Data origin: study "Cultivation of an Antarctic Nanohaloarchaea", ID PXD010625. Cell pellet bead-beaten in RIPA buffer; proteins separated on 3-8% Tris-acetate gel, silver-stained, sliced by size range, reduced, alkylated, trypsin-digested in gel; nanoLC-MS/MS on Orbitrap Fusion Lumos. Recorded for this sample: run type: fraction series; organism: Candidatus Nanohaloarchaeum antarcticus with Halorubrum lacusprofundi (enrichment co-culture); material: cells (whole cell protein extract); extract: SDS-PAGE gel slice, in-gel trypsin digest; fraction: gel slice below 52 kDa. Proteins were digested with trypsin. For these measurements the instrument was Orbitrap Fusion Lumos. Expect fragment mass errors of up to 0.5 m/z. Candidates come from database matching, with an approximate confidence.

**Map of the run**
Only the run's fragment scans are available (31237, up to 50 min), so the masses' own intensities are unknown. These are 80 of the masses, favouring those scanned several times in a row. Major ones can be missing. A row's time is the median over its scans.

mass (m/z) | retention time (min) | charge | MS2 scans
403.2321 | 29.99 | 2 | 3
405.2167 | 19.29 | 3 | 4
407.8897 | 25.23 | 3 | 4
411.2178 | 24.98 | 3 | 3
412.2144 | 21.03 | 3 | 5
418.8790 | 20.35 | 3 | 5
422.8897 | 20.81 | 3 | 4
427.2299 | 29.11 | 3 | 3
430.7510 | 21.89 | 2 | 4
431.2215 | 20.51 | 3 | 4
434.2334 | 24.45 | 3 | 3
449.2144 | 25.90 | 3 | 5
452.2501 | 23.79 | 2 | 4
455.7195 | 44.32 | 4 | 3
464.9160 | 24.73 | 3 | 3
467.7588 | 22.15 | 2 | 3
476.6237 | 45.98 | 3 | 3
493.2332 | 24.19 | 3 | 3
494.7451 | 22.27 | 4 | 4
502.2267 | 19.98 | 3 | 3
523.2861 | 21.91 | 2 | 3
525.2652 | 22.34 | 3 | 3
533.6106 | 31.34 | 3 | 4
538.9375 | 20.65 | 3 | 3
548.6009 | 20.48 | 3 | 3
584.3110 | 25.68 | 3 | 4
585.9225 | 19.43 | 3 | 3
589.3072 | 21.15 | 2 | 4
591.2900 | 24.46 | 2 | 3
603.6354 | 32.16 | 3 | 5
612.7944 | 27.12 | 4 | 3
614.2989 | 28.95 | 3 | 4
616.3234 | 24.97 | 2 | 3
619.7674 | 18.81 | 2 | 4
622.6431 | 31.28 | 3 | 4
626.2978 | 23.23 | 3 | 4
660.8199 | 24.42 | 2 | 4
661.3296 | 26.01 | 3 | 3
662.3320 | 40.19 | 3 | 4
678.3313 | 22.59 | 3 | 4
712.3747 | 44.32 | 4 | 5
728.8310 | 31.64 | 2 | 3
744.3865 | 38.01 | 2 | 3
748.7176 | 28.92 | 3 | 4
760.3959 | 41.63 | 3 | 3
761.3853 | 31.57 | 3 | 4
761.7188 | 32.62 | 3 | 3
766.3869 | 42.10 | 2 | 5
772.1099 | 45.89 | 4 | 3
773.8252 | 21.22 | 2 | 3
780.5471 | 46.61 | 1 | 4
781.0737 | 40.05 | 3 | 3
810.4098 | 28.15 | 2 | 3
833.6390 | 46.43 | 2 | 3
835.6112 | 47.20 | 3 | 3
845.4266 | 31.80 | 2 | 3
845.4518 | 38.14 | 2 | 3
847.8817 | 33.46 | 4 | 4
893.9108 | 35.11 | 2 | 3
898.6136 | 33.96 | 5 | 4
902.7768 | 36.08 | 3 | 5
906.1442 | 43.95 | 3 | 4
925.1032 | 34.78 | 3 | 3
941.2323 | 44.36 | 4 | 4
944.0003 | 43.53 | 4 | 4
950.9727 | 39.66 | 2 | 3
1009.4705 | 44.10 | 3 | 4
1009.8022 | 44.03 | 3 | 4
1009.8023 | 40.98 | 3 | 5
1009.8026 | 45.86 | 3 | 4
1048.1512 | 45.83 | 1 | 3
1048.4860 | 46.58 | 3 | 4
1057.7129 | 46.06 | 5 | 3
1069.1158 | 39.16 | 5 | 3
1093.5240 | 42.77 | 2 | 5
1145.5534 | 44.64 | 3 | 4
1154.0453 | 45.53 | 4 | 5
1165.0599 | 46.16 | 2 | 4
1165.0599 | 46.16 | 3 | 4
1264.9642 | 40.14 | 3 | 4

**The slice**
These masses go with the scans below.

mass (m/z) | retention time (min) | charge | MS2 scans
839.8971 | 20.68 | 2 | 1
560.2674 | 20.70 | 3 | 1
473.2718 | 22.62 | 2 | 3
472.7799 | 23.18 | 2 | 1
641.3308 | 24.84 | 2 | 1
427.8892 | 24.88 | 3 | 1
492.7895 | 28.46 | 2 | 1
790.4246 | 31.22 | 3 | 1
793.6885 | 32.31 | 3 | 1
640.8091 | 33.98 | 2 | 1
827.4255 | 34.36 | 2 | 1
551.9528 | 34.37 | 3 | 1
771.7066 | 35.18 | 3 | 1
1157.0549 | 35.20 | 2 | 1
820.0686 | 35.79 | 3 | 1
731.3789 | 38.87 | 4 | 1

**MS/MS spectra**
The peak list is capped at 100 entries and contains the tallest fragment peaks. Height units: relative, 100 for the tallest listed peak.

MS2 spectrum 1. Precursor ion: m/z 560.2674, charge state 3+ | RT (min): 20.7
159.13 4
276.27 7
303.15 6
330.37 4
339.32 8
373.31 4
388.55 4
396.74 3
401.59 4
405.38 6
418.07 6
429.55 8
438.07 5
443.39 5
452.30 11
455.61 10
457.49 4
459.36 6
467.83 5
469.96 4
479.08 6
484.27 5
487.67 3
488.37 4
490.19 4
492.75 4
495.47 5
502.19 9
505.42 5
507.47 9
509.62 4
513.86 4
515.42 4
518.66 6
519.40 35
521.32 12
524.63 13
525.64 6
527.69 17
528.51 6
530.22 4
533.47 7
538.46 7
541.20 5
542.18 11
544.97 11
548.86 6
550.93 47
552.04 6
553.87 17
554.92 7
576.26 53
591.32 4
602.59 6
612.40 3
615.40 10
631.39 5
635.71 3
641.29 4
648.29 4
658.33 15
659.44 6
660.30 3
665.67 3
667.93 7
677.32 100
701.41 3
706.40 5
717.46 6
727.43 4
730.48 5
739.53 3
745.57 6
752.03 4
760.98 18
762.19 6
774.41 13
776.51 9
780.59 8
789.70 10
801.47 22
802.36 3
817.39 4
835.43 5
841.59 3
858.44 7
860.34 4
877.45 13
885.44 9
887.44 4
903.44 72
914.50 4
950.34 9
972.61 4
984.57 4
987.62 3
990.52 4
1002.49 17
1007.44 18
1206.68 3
Fragment assignments:
m/z 276.27: y2
m/z 519.40: y4
m/z 576.26: y5
m/z 677.32: y6
m/z 776.51: y7
m/z 667.93: y12^2
m/z 717.46: y13^2
m/z 760.98: y14^2
m/z 789.70: y15^2
m/z 159.13: b2
m/z 774.41: b8
m/z 903.44: b9
m/z 452.30: b9^2
m/z 1002.49: b10
m/z 780.59: y15-18^2
m/z 885.44: b9-18
Ranking:
1. TGSVKEGDEVTGNETR, probability 0.99

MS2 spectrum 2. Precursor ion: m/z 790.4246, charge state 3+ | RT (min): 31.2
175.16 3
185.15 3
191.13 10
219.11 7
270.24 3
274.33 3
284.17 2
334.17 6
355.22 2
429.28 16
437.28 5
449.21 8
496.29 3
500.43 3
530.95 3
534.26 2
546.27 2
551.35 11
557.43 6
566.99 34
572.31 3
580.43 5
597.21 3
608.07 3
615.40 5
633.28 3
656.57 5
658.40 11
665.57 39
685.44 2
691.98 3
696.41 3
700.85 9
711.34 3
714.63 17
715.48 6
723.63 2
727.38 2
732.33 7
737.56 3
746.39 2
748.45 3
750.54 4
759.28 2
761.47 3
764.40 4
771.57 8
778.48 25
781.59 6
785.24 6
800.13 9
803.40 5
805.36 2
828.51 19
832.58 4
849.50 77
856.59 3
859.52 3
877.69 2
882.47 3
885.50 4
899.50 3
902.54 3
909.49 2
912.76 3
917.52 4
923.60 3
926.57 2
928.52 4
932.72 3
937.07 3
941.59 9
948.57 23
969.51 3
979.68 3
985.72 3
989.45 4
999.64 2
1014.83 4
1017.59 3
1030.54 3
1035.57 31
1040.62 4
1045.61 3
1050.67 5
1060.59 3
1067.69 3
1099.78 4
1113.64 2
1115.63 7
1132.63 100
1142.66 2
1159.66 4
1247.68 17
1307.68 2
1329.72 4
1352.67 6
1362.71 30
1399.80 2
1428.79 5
Fragment assignments:
m/z 429.28: y5
m/z 500.43: y6
m/z 557.43: y7
m/z 658.40: y8
m/z 828.51: y10
m/z 941.59: y11
m/z 1040.62: y12
m/z 979.68: y21^2
m/z 1050.67: y23^2
m/z 700.85: y23^3
m/z 270.24: b3
m/z 928.52: b9
m/z 1329.72: b14
m/z 665.57: b14^2
m/z 1428.79: b15
m/z 714.63: b15^2
m/z 800.13: b17^2
m/z 856.59: b18^2
m/z 771.57: y9 or b16^2
Ranking:
1. GIVAALHEHTGGADVIGITGAPGAGK, probability 0.99

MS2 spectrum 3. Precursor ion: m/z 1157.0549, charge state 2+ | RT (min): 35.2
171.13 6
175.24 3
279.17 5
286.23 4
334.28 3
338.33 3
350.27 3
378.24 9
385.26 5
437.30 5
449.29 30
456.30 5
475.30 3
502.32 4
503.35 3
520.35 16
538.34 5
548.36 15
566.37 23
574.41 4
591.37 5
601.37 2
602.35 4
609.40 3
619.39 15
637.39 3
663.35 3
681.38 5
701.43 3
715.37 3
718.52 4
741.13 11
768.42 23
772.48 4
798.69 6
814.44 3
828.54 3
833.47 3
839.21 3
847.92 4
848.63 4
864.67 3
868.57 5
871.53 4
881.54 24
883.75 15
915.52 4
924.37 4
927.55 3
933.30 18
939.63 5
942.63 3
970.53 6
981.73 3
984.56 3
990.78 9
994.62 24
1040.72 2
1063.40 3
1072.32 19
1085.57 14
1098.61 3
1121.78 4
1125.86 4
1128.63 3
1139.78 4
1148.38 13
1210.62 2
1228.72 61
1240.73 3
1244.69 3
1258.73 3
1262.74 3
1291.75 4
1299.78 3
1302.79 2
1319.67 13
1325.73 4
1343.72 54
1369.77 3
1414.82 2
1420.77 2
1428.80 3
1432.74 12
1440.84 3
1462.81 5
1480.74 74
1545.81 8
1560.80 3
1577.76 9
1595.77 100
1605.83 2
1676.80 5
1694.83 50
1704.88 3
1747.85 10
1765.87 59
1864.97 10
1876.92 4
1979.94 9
Fragment assignments:
m/z 175.24: y1
m/z 338.33: y2
m/z 437.30: y3
m/z 566.37: y4
m/z 681.38: y5
m/z 768.42: y6
m/z 881.54: y7
m/z 994.62: y8
m/z 1228.72: y10
m/z 1343.72: y11
m/z 1480.74: y12
m/z 741.13: y12^2
m/z 1595.77: y13
m/z 1694.83: y14
m/z 1765.87: y15
m/z 883.75: y15^2
m/z 1864.97: y16
m/z 933.30: y16^2
m/z 1979.94: y17
m/z 990.78: y17^2
m/z 1072.32: y18^2
m/z 1121.78: y19^2
m/z 171.13: b2
m/z 334.28: b3
m/z 449.29: b4
m/z 548.36: b5
m/z 619.39: b6
m/z 718.52: b7
m/z 833.47: b8
m/z 970.53: b9
m/z 1085.57: b10
m/z 1319.67: b12
m/z 1432.74: b13
m/z 1545.81: b14
m/z 1747.85: b16
m/z 1876.92: b17
m/z 1210.62: y10-18
m/z 1325.73: y11-18
m/z 1462.81: y12-18
m/z 1577.76: y13-18
m/z 1676.80: y14-18
m/z 601.37: b6-18
m/z 701.43: b7-17
m/z 1414.82: b13-18
m/z 520.35: a5
m/z 591.37: a6
m/z 942.63: a9
m/z 1128.63: a11
m/z 1291.75: a12
m/z 1148.38: precursor-18^2
Ranking:
1. AVYDVAVDHDAYLLSDEVYR, probability 0.99

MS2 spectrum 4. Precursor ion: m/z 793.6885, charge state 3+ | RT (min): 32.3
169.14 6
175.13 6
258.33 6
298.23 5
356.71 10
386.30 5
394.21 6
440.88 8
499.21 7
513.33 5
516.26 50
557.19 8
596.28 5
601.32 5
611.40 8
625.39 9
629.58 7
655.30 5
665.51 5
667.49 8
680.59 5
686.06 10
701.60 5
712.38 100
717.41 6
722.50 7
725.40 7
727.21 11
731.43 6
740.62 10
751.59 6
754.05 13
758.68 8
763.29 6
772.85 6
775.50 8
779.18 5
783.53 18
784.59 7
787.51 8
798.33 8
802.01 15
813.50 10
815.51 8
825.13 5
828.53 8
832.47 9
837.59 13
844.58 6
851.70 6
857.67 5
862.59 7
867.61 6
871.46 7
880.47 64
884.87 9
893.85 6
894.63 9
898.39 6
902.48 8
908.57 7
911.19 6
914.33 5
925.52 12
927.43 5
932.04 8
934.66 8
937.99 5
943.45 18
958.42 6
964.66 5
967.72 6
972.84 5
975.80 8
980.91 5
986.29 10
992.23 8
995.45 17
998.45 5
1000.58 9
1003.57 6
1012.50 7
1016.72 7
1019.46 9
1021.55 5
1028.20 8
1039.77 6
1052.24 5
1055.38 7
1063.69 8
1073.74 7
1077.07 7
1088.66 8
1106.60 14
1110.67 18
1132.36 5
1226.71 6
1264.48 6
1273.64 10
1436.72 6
Fragment assignments:
m/z 175.13: y1
m/z 516.26: y4
m/z 712.38: y6
m/z 356.71: y6^2
m/z 880.47: y8
m/z 440.88: y8^2
m/z 995.45: y9
m/z 1110.67: y10
m/z 1273.64: y11
m/z 1436.72: y12
m/z 386.30: b4
m/z 815.51: b7
m/z 943.45: b8
m/z 1106.60: b9
m/z 499.21: y4-17
m/z 611.40: b6-18
m/z 798.33: b7-17
m/z 925.52: b8-18
m/z 601.32: a6
Ranking:
1. SAVQDQWQYYDDPAPVPEDR, probability 0.99

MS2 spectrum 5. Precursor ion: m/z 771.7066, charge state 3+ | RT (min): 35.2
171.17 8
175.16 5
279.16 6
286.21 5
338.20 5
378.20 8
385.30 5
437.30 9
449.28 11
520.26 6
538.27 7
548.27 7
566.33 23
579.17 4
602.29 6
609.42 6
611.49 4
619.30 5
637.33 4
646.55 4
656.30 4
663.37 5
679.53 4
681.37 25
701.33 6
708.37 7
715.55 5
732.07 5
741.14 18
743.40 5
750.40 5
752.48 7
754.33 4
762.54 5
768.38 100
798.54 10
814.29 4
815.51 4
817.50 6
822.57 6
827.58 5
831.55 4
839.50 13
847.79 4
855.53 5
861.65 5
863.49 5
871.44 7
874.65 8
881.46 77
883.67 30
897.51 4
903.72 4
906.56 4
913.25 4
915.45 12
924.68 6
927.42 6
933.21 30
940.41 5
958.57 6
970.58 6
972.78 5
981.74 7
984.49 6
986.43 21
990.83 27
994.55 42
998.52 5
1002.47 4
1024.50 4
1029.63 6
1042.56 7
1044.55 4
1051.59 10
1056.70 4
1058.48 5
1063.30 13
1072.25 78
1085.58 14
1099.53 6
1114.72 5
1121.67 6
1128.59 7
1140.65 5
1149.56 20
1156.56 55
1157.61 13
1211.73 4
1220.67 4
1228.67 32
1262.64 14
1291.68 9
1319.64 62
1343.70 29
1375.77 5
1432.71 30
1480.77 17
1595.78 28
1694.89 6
The same neutral mass as scan 3, in a different charge state and at about the same time. Shared peaks include that scan's y12^2, y13, y14, y15^2, y16^2, y17^2, y18^2 and y19^2.
Fragment assignments:
m/z 175.16: y1
m/z 338.20: y2
m/z 437.30: y3
m/z 566.33: y4
m/z 681.37: y5
m/z 768.38: y6
m/z 881.46: y7
m/z 994.55: y8
m/z 1157.61: y9
m/z 1228.67: y10
m/z 1343.70: y11
m/z 1480.77: y12
m/z 741.14: y12^2
m/z 1595.78: y13
m/z 798.54: y13^2
m/z 1694.89: y14
m/z 883.67: y15^2
m/z 933.21: y16^2
m/z 990.83: y17^2
m/z 1072.25: y18^2
m/z 1121.67: y19^2
m/z 171.17: b2
m/z 449.28: b4
m/z 548.27: b5
m/z 619.30: b6
m/z 970.58: b9
m/z 1085.58: b10
m/z 1156.56: b11
m/z 1319.64: b12
m/z 1432.71: b13
m/z 750.40: y6-18
m/z 863.49: y7-18
m/z 1140.65: y9-17
m/z 1063.30: y18-18^2
m/z 1291.68: a12
m/z 874.65: b16^2 or y15-18^2
Ranking:
1. AVYDVAVDHDAYLLSDEVYR, probability 0.99

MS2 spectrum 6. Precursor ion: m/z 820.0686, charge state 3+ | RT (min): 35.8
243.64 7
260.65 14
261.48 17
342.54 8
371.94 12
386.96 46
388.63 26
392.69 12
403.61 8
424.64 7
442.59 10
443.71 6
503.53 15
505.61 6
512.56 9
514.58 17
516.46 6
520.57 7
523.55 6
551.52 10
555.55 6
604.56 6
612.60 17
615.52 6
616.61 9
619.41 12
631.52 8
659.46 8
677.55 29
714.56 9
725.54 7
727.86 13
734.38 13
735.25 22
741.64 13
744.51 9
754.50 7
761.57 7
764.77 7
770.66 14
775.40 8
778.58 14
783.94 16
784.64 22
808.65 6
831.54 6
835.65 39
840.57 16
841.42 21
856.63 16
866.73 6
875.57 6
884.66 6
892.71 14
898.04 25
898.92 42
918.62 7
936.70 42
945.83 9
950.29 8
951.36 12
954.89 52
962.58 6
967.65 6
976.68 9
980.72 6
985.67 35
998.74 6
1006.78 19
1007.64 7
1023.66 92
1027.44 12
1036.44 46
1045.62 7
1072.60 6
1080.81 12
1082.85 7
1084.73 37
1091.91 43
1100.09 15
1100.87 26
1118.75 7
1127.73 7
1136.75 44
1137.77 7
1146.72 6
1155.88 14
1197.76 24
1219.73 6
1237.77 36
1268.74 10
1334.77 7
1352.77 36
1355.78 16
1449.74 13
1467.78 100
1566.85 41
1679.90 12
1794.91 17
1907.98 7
Fragment assignments:
m/z 514.58: y4
m/z 677.55: y5
m/z 778.58: y6
m/z 835.65: y7
m/z 936.70: y8
m/z 1023.66: y9
m/z 512.56: y9^2
m/z 1136.75: y10
m/z 1237.77: y11
m/z 619.41: y11^2
m/z 1352.77: y12
m/z 1467.78: y13
m/z 734.38: y13^2
m/z 1566.85: y14
m/z 783.94: y14^2
m/z 1679.90: y15
m/z 840.57: y15^2
m/z 1794.91: y16
m/z 898.04: y16^2
m/z 1907.98: y17
m/z 954.89: y17^2
m/z 1036.44: y18^2
m/z 1100.09: y19^2
m/z 551.52: b4
m/z 892.71: b7
m/z 659.46: y5-18
m/z 918.62: y8-18
m/z 1118.75: y10-18
m/z 1219.73: y11-18
m/z 1334.77: y12-18
m/z 725.54: y13-18^2
m/z 831.54: y15-18^2
m/z 945.83: y17-18^2
m/z 875.57: b7-17
m/z 1137.77: y10 13C
Ranking:
1. MQQYLDLVDDTLSTGTYKPNR, probability 0.99

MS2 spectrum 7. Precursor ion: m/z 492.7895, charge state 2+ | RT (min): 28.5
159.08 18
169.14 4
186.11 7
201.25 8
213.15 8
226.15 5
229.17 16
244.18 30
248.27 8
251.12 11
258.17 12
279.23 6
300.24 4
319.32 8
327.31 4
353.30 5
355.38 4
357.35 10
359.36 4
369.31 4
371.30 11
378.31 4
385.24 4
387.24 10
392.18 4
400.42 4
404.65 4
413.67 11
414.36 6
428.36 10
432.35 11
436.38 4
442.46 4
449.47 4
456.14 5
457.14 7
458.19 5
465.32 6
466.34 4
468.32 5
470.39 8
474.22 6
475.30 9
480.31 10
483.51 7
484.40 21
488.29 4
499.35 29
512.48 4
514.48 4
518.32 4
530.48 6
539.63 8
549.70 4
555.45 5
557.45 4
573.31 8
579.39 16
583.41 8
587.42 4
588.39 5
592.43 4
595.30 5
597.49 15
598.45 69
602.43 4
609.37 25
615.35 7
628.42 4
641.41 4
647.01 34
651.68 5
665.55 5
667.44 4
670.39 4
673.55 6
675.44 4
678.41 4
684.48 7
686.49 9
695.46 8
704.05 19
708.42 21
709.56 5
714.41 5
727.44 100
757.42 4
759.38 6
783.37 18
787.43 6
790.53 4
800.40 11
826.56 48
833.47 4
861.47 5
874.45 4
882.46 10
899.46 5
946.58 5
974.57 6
Fragment assignments:
m/z 244.18: y2
m/z 357.35: y3
m/z 428.36: y4
m/z 499.35: y5
m/z 598.45: y6
m/z 727.44: y7
m/z 826.56: y8
m/z 159.08: b2
m/z 258.17: b3
m/z 387.24: b4
m/z 628.42: b7
m/z 226.15: y2-18
m/z 369.31: b4-18
m/z 468.32: b5-18
Ranking:
1. SAVEVAALPK, probability 0.99

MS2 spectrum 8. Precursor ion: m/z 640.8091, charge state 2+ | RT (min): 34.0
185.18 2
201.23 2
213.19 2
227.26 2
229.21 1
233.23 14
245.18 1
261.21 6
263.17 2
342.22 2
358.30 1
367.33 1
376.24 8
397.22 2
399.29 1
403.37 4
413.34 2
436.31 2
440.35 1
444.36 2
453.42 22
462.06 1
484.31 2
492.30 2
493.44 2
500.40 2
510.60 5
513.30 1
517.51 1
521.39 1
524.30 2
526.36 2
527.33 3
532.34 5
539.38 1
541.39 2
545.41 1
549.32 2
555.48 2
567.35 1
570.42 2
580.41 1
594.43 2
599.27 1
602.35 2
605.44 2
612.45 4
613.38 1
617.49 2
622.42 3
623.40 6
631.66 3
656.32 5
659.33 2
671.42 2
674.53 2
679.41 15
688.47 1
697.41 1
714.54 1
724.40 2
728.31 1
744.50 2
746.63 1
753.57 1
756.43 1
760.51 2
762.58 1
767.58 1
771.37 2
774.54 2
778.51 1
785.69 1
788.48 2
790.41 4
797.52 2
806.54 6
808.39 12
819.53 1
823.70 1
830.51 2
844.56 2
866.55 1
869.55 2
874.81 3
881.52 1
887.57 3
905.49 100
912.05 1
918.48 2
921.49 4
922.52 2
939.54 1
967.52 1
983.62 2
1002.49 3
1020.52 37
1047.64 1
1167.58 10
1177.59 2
Fragment assignments:
m/z 403.37: y3
m/z 532.34: y4
m/z 679.41: y5
m/z 808.39: y6
m/z 905.49: y7
m/z 453.42: y7^2
m/z 1020.52: y8
m/z 1167.58: y9
m/z 261.21: b2
m/z 376.24: b3
m/z 790.41: y6-18
m/z 887.57: y7-18
m/z 1002.49: y8-18
m/z 233.23: a2
Ranking:
1. LFDPEFEREV, probability 0.95

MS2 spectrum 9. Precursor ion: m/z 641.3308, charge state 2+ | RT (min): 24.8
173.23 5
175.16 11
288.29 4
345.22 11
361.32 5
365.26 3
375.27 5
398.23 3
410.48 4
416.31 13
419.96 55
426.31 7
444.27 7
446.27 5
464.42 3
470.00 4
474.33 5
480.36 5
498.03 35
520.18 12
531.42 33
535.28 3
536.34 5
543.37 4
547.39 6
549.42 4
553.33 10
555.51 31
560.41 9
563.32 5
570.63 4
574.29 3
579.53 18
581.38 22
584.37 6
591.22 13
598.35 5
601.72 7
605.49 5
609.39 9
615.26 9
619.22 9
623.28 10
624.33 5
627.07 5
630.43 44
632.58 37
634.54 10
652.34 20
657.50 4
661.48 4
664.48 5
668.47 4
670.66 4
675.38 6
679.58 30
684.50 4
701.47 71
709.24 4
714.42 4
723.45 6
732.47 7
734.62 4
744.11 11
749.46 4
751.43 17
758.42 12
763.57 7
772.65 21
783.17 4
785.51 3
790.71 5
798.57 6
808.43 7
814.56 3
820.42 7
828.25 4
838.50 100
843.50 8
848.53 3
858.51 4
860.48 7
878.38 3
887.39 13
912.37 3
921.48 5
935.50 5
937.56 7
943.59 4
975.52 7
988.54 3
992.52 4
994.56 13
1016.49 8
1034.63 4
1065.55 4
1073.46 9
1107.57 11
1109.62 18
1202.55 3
Fragment assignments:
m/z 175.16: y1
m/z 361.32: y3
m/z 474.33: y4
m/z 531.42: y5
m/z 630.43: y6
m/z 701.47: y7
m/z 838.50: y8
m/z 419.96: y8^2
m/z 937.56: y9
m/z 994.56: y10
m/z 498.03: y10^2
m/z 1109.62: y11
m/z 555.51: y11^2
m/z 173.23: b2
m/z 288.29: b3
m/z 345.22: b4
m/z 444.27: b5
m/z 581.38: b6
m/z 652.34: b7
m/z 751.43: b8
m/z 808.43: b9
m/z 921.48: b10
m/z 992.52: b11
m/z 1107.57: b12
m/z 684.50: y7-17
m/z 820.42: y8-18
m/z 426.31: b5-18
m/z 563.32: b6-18
m/z 416.31: a5
m/z 553.33: a6
m/z 723.45: a8
m/z 632.58: precursor-18^2
Ranking:
1. TADGVHAVGLADR, probability 0.99

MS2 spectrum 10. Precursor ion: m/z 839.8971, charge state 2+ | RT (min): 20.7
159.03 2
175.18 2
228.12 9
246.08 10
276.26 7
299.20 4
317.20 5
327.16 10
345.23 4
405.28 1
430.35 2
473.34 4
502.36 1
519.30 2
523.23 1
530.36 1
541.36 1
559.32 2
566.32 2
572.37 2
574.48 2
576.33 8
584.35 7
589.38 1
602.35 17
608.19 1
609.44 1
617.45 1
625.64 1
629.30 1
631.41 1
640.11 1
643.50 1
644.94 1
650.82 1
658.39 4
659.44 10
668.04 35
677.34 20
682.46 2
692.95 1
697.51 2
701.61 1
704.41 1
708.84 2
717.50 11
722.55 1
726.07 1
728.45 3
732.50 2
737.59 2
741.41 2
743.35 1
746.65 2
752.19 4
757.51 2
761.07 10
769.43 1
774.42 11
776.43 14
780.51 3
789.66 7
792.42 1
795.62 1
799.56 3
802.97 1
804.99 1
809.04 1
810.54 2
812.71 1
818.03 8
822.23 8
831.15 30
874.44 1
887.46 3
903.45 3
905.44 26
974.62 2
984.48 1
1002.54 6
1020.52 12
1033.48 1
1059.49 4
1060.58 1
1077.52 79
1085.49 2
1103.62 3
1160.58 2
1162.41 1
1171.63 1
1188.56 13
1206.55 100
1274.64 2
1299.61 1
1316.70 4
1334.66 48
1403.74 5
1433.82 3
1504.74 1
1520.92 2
Same neutral mass as scan 1, at another charge and at about the same time. Shared peaks include scan 1's y2, y5, y6, y7, y12^2, y13^2, y14^2 and y15^2.
Fragment assignments:
m/z 276.26: y2
m/z 576.33: y5
m/z 677.34: y6
m/z 776.43: y7
m/z 905.44: y8
m/z 1020.52: y9
m/z 1077.52: y10
m/z 1206.55: y11
m/z 1334.66: y12
m/z 668.04: y12^2
m/z 1433.82: y13
m/z 717.50: y13^2
m/z 761.07: y14^2
m/z 789.66: y15^2
m/z 246.08: b3
m/z 345.23: b4
m/z 473.34: b5
m/z 602.35: b6
m/z 659.44: b7
m/z 774.42: b8
m/z 903.45: b9
m/z 1002.54: b10
m/z 1103.62: b11
m/z 1274.64: b13
m/z 1403.74: b14
m/z 559.32: y5-17
m/z 887.46: y8-18
m/z 1059.49: y10-18
m/z 1188.56: y11-18
m/z 1316.70: y12-18
m/z 780.51: y15-18^2
m/z 228.12: b3-18
m/z 327.16: b4-18
m/z 584.35: b6-18
m/z 757.51: b8-17
m/z 317.20: a4
m/z 831.15: precursor-18^2
Ranking:
1. TGSVKEGDEVTGNETR, probability 0.99

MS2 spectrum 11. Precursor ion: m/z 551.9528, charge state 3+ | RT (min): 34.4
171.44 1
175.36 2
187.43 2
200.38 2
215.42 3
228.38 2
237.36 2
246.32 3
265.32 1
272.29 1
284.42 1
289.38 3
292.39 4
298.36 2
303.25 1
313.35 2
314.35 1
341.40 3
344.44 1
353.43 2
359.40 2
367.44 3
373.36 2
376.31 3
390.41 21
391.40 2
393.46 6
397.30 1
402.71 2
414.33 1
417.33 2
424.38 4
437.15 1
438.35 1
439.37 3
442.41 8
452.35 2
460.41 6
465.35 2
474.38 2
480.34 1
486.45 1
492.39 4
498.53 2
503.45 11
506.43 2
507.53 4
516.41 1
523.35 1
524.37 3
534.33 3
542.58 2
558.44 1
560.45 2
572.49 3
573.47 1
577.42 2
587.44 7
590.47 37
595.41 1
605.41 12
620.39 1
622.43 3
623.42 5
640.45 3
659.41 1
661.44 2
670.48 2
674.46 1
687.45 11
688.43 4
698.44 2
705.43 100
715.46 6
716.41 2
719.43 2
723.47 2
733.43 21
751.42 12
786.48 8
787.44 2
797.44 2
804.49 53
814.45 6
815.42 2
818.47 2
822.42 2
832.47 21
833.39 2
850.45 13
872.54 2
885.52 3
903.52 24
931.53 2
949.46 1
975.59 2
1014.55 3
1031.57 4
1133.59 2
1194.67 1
Fragment assignments:
m/z 289.38: y2
m/z 390.41: y3
m/z 503.45: y4
m/z 590.47: y5
m/z 705.43: y6
m/z 804.49: y7
m/z 903.52: y8
m/z 1031.57: y9
m/z 246.32: b3
m/z 359.40: b4
m/z 460.41: b5
m/z 623.42: b6
m/z 751.42: b7
m/z 376.31: b7^2
m/z 850.45: b8
m/z 572.49: y5-18
m/z 687.45: y6-18
m/z 786.48: y7-18
m/z 885.52: y8-18
m/z 1014.55: y9-17
m/z 442.41: b5-18
m/z 605.41: b6-18
m/z 733.43: b7-18
m/z 832.47: b8-18
m/z 931.53: b9-18
m/z 391.40: y3 13C
m/z 573.47: y5-18 13C
m/z 833.39: b8-18 13C
Ranking:
1. SGTLTYQVVDSLTNR, probability 0.99

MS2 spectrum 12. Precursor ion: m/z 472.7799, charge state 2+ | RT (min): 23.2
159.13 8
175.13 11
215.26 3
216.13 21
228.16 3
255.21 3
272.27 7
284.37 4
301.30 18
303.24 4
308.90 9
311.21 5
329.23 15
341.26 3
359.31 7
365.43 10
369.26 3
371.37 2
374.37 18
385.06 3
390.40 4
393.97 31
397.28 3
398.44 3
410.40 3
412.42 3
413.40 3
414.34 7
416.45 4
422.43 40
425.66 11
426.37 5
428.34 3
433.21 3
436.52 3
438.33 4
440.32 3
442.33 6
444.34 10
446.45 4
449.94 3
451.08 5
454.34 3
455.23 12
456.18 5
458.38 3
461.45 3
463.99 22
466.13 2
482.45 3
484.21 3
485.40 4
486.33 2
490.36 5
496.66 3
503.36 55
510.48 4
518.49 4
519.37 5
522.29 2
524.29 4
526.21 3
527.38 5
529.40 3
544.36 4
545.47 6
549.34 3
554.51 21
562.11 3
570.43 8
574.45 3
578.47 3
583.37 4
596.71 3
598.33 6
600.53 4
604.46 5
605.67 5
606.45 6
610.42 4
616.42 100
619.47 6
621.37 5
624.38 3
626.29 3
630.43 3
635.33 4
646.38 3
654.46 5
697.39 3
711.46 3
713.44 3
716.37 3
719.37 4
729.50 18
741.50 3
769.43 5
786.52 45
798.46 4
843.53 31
Fragment assignments:
m/z 175.13: y1
m/z 303.24: y2
m/z 374.37: y3
m/z 503.36: y4
m/z 616.42: y5
m/z 308.90: y5^2
m/z 729.50: y6
m/z 365.43: y6^2
m/z 786.52: y7
m/z 393.97: y7^2
m/z 843.53: y8
m/z 422.43: y8^2
m/z 159.13: b2
m/z 216.13: b3
m/z 329.23: b4
m/z 442.33: b5
m/z 711.46: y6-18
m/z 311.21: b4-18
m/z 624.38: b7-18
m/z 463.99: precursor-18^2
Ranking:
1. TGGLLEAKR, probability 0.99

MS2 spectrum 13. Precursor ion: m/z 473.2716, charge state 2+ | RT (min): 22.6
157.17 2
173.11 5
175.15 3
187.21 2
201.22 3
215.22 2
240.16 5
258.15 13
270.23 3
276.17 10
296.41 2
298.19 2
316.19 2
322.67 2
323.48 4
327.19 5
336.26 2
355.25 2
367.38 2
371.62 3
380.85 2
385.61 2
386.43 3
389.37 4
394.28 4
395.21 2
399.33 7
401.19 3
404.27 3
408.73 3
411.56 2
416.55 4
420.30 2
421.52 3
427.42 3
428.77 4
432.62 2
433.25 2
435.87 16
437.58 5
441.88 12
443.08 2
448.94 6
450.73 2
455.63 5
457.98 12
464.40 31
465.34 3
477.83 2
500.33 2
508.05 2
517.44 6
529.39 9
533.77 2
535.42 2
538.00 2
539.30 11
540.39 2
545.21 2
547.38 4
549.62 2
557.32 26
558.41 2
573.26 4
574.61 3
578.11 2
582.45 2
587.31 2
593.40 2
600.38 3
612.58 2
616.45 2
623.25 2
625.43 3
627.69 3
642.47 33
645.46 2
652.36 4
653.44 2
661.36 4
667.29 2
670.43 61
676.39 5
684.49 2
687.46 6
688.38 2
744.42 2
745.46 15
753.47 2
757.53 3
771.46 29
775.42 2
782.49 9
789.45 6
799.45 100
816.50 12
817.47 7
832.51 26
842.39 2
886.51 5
Fragment assignments:
m/z 276.17: y2
m/z 389.37: y3
m/z 547.38: y5
m/z 676.39: y6
m/z 789.45: y7
m/z 270.23: b2
m/z 399.33: b3
m/z 557.32: b5
m/z 670.43: b6
m/z 799.45: b7
m/z 258.15: y2-18
m/z 539.30: b5-18
m/z 652.36: b6-18
m/z 782.49: b7-17
m/z 529.39: y5-18 or a5
m/z 771.46: y7-18 or a7
m/z 464.40: precursor-18^2
m/z 558.41: b5 13C
Ranking:
1. RLEASLEK, probability 0.90

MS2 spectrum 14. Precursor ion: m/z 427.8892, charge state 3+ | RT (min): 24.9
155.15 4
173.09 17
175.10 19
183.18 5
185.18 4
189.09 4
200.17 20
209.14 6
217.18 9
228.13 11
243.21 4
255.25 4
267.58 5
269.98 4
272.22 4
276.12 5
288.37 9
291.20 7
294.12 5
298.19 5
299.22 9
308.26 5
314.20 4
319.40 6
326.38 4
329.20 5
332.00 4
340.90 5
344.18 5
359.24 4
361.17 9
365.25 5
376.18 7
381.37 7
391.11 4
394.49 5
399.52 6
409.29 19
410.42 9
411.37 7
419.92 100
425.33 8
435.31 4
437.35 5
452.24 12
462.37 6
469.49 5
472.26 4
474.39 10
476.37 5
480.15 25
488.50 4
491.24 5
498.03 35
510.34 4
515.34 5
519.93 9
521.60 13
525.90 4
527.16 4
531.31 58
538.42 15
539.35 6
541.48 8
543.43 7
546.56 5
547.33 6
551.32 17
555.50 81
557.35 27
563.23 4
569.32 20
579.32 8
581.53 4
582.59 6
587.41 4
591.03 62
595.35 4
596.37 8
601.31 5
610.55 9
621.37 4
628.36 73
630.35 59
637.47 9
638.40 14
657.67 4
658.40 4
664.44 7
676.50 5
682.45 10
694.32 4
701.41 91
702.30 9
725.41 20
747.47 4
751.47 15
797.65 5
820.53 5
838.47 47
Same neutral mass as scan 9, at another charge and at about the same time. Recurring here: that scan's y4, y5, y6, y7, y8, y8^2, y10^2 and y11^2.
Fragment assignments:
m/z 175.10: y1
m/z 361.17: y3
m/z 474.39: y4
m/z 531.31: y5
m/z 630.35: y6
m/z 701.41: y7
m/z 838.47: y8
m/z 419.92: y8^2
m/z 498.03: y10^2
m/z 555.50: y11^2
m/z 591.03: y12^2
m/z 173.09: b2
m/z 751.47: b8
m/z 452.24: b10-18^2
m/z 702.30: y7 13C
Ranking:
1. TADGVHAVGLADR, probability 0.99

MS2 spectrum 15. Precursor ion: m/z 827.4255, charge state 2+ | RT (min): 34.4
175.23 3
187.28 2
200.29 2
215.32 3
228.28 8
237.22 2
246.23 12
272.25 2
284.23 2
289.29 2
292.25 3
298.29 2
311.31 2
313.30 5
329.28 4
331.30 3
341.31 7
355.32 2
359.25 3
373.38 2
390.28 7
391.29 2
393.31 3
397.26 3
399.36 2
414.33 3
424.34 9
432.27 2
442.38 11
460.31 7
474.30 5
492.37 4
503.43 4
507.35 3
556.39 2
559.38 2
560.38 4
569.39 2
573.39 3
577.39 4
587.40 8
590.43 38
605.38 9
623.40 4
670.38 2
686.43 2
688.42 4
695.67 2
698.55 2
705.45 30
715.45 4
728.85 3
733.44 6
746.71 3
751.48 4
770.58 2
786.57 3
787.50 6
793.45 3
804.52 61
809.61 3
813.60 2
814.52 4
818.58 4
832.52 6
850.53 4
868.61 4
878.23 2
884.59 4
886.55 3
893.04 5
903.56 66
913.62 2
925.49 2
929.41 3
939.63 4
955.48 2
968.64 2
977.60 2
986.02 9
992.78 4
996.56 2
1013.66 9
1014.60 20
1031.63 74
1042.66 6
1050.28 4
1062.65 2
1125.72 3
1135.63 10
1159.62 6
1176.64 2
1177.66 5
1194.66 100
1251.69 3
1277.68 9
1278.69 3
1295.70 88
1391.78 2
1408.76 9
Same neutral mass as scan 11, at another charge and at about the same time. Shared peaks include that scan's y2, y3, y4, y5, y6, y7, y8 and y9.
Fragment assignments:
m/z 175.23: y1
m/z 289.29: y2
m/z 390.28: y3
m/z 503.43: y4
m/z 590.43: y5
m/z 705.45: y6
m/z 804.52: y7
m/z 903.56: y8
m/z 1031.63: y9
m/z 1194.66: y10
m/z 1295.70: y11
m/z 1408.76: y12
m/z 246.23: b3
m/z 359.25: b4
m/z 460.31: b5
m/z 623.40: b6
m/z 751.48: b7
m/z 850.53: b8
m/z 272.25: y2-17
m/z 573.39: y5-17
m/z 688.42: y6-17
m/z 786.57: y7-18
m/z 787.50: y7-17
m/z 886.55: y8-17
m/z 1013.66: y9-18
m/z 1014.60: y9-17
m/z 1176.64: y10-18
m/z 1177.66: y10-17
m/z 1277.68: y11-18
m/z 1391.78: y12-17
m/z 341.31: b4-18
m/z 442.38: b5-18
m/z 605.38: b6-18
m/z 733.44: b7-18
m/z 832.52: b8-18
m/z 331.30: a4
m/z 432.27: a5
m/z 391.29: y3 13C
Ranking:
1. SGTLTYQVVDSLTNR, probability 0.99

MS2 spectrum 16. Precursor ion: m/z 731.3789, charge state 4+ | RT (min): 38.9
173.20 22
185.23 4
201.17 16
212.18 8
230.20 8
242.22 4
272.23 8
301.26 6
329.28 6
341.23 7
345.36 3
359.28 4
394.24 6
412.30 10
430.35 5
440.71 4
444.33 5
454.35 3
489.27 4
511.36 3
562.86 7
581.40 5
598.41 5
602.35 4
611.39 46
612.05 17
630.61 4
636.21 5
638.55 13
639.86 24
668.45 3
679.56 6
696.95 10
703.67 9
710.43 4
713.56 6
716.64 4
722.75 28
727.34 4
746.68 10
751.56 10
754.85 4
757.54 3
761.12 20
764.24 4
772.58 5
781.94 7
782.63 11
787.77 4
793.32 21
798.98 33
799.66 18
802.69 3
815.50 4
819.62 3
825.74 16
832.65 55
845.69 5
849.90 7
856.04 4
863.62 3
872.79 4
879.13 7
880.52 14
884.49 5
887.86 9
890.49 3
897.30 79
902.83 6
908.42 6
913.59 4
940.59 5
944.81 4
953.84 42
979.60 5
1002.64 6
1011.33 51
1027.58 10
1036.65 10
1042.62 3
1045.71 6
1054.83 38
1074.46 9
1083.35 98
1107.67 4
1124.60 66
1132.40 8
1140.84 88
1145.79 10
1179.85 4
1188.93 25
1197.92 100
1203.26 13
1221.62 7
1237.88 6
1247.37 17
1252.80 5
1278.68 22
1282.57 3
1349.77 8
Fragment assignments:
m/z 345.36: y3
m/z 444.33: y4
m/z 581.40: y5
m/z 638.55: y6
m/z 751.56: y7
m/z 880.52: y8
m/z 979.60: y9
m/z 1036.65: y10
m/z 1107.67: y11
m/z 696.95: y13^2
m/z 746.68: y14^2
m/z 781.94: y15^2
m/z 832.65: y16^2
m/z 897.30: y17^2
m/z 953.84: y18^2
m/z 1011.33: y19^2
m/z 1054.83: y20^2
m/z 703.67: y20^3
m/z 1083.35: y21^2
m/z 722.75: y21^3
m/z 1140.84: y22^2
m/z 761.12: y22^3
m/z 1197.92: y23^2
m/z 798.98: y23^3
m/z 1247.37: y24^2
m/z 201.17: b2
m/z 272.23: b3
m/z 359.28: b4
m/z 430.35: b5
m/z 815.50: b9
m/z 341.23: b4-18
m/z 412.30: b5-18
m/z 511.36: b6-18
m/z 173.20: a2 or y3^2
Ranking:
1. SIASAVNDGSDIETAVREAGVELGHVGIR, probability 0.99

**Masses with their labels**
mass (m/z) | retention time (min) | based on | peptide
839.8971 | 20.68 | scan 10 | TGSVKEGDEVTGNETR
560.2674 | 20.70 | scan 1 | TGSVKEGDEVTGNETR
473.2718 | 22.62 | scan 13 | RLEASLEK
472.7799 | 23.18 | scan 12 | TGGLLEAKR
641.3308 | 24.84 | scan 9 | TADGVHAVGLADR
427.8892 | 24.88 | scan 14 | TADGVHAVGLADR
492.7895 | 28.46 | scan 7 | SAVEVAALPK
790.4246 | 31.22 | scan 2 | GIVAALHEHTGGADVIGITGAPGAGK
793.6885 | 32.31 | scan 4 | SAVQDQWQYYDDPAPVPEDR
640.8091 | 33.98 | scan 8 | LFDPEFEREV
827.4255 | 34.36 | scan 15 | SGTLTYQVVDSLTNR
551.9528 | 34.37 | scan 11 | SGTLTYQVVDSLTNR
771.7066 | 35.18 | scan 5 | AVYDVAVDHDAYLLSDEVYR
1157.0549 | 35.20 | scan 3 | AVYDVAVDHDAYLLSDEVYR
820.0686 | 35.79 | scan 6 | MQQYLDLVDDTLSTGTYKPNR
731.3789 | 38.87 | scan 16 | SIASAVNDGSDIETAVREAGVELGHVGIR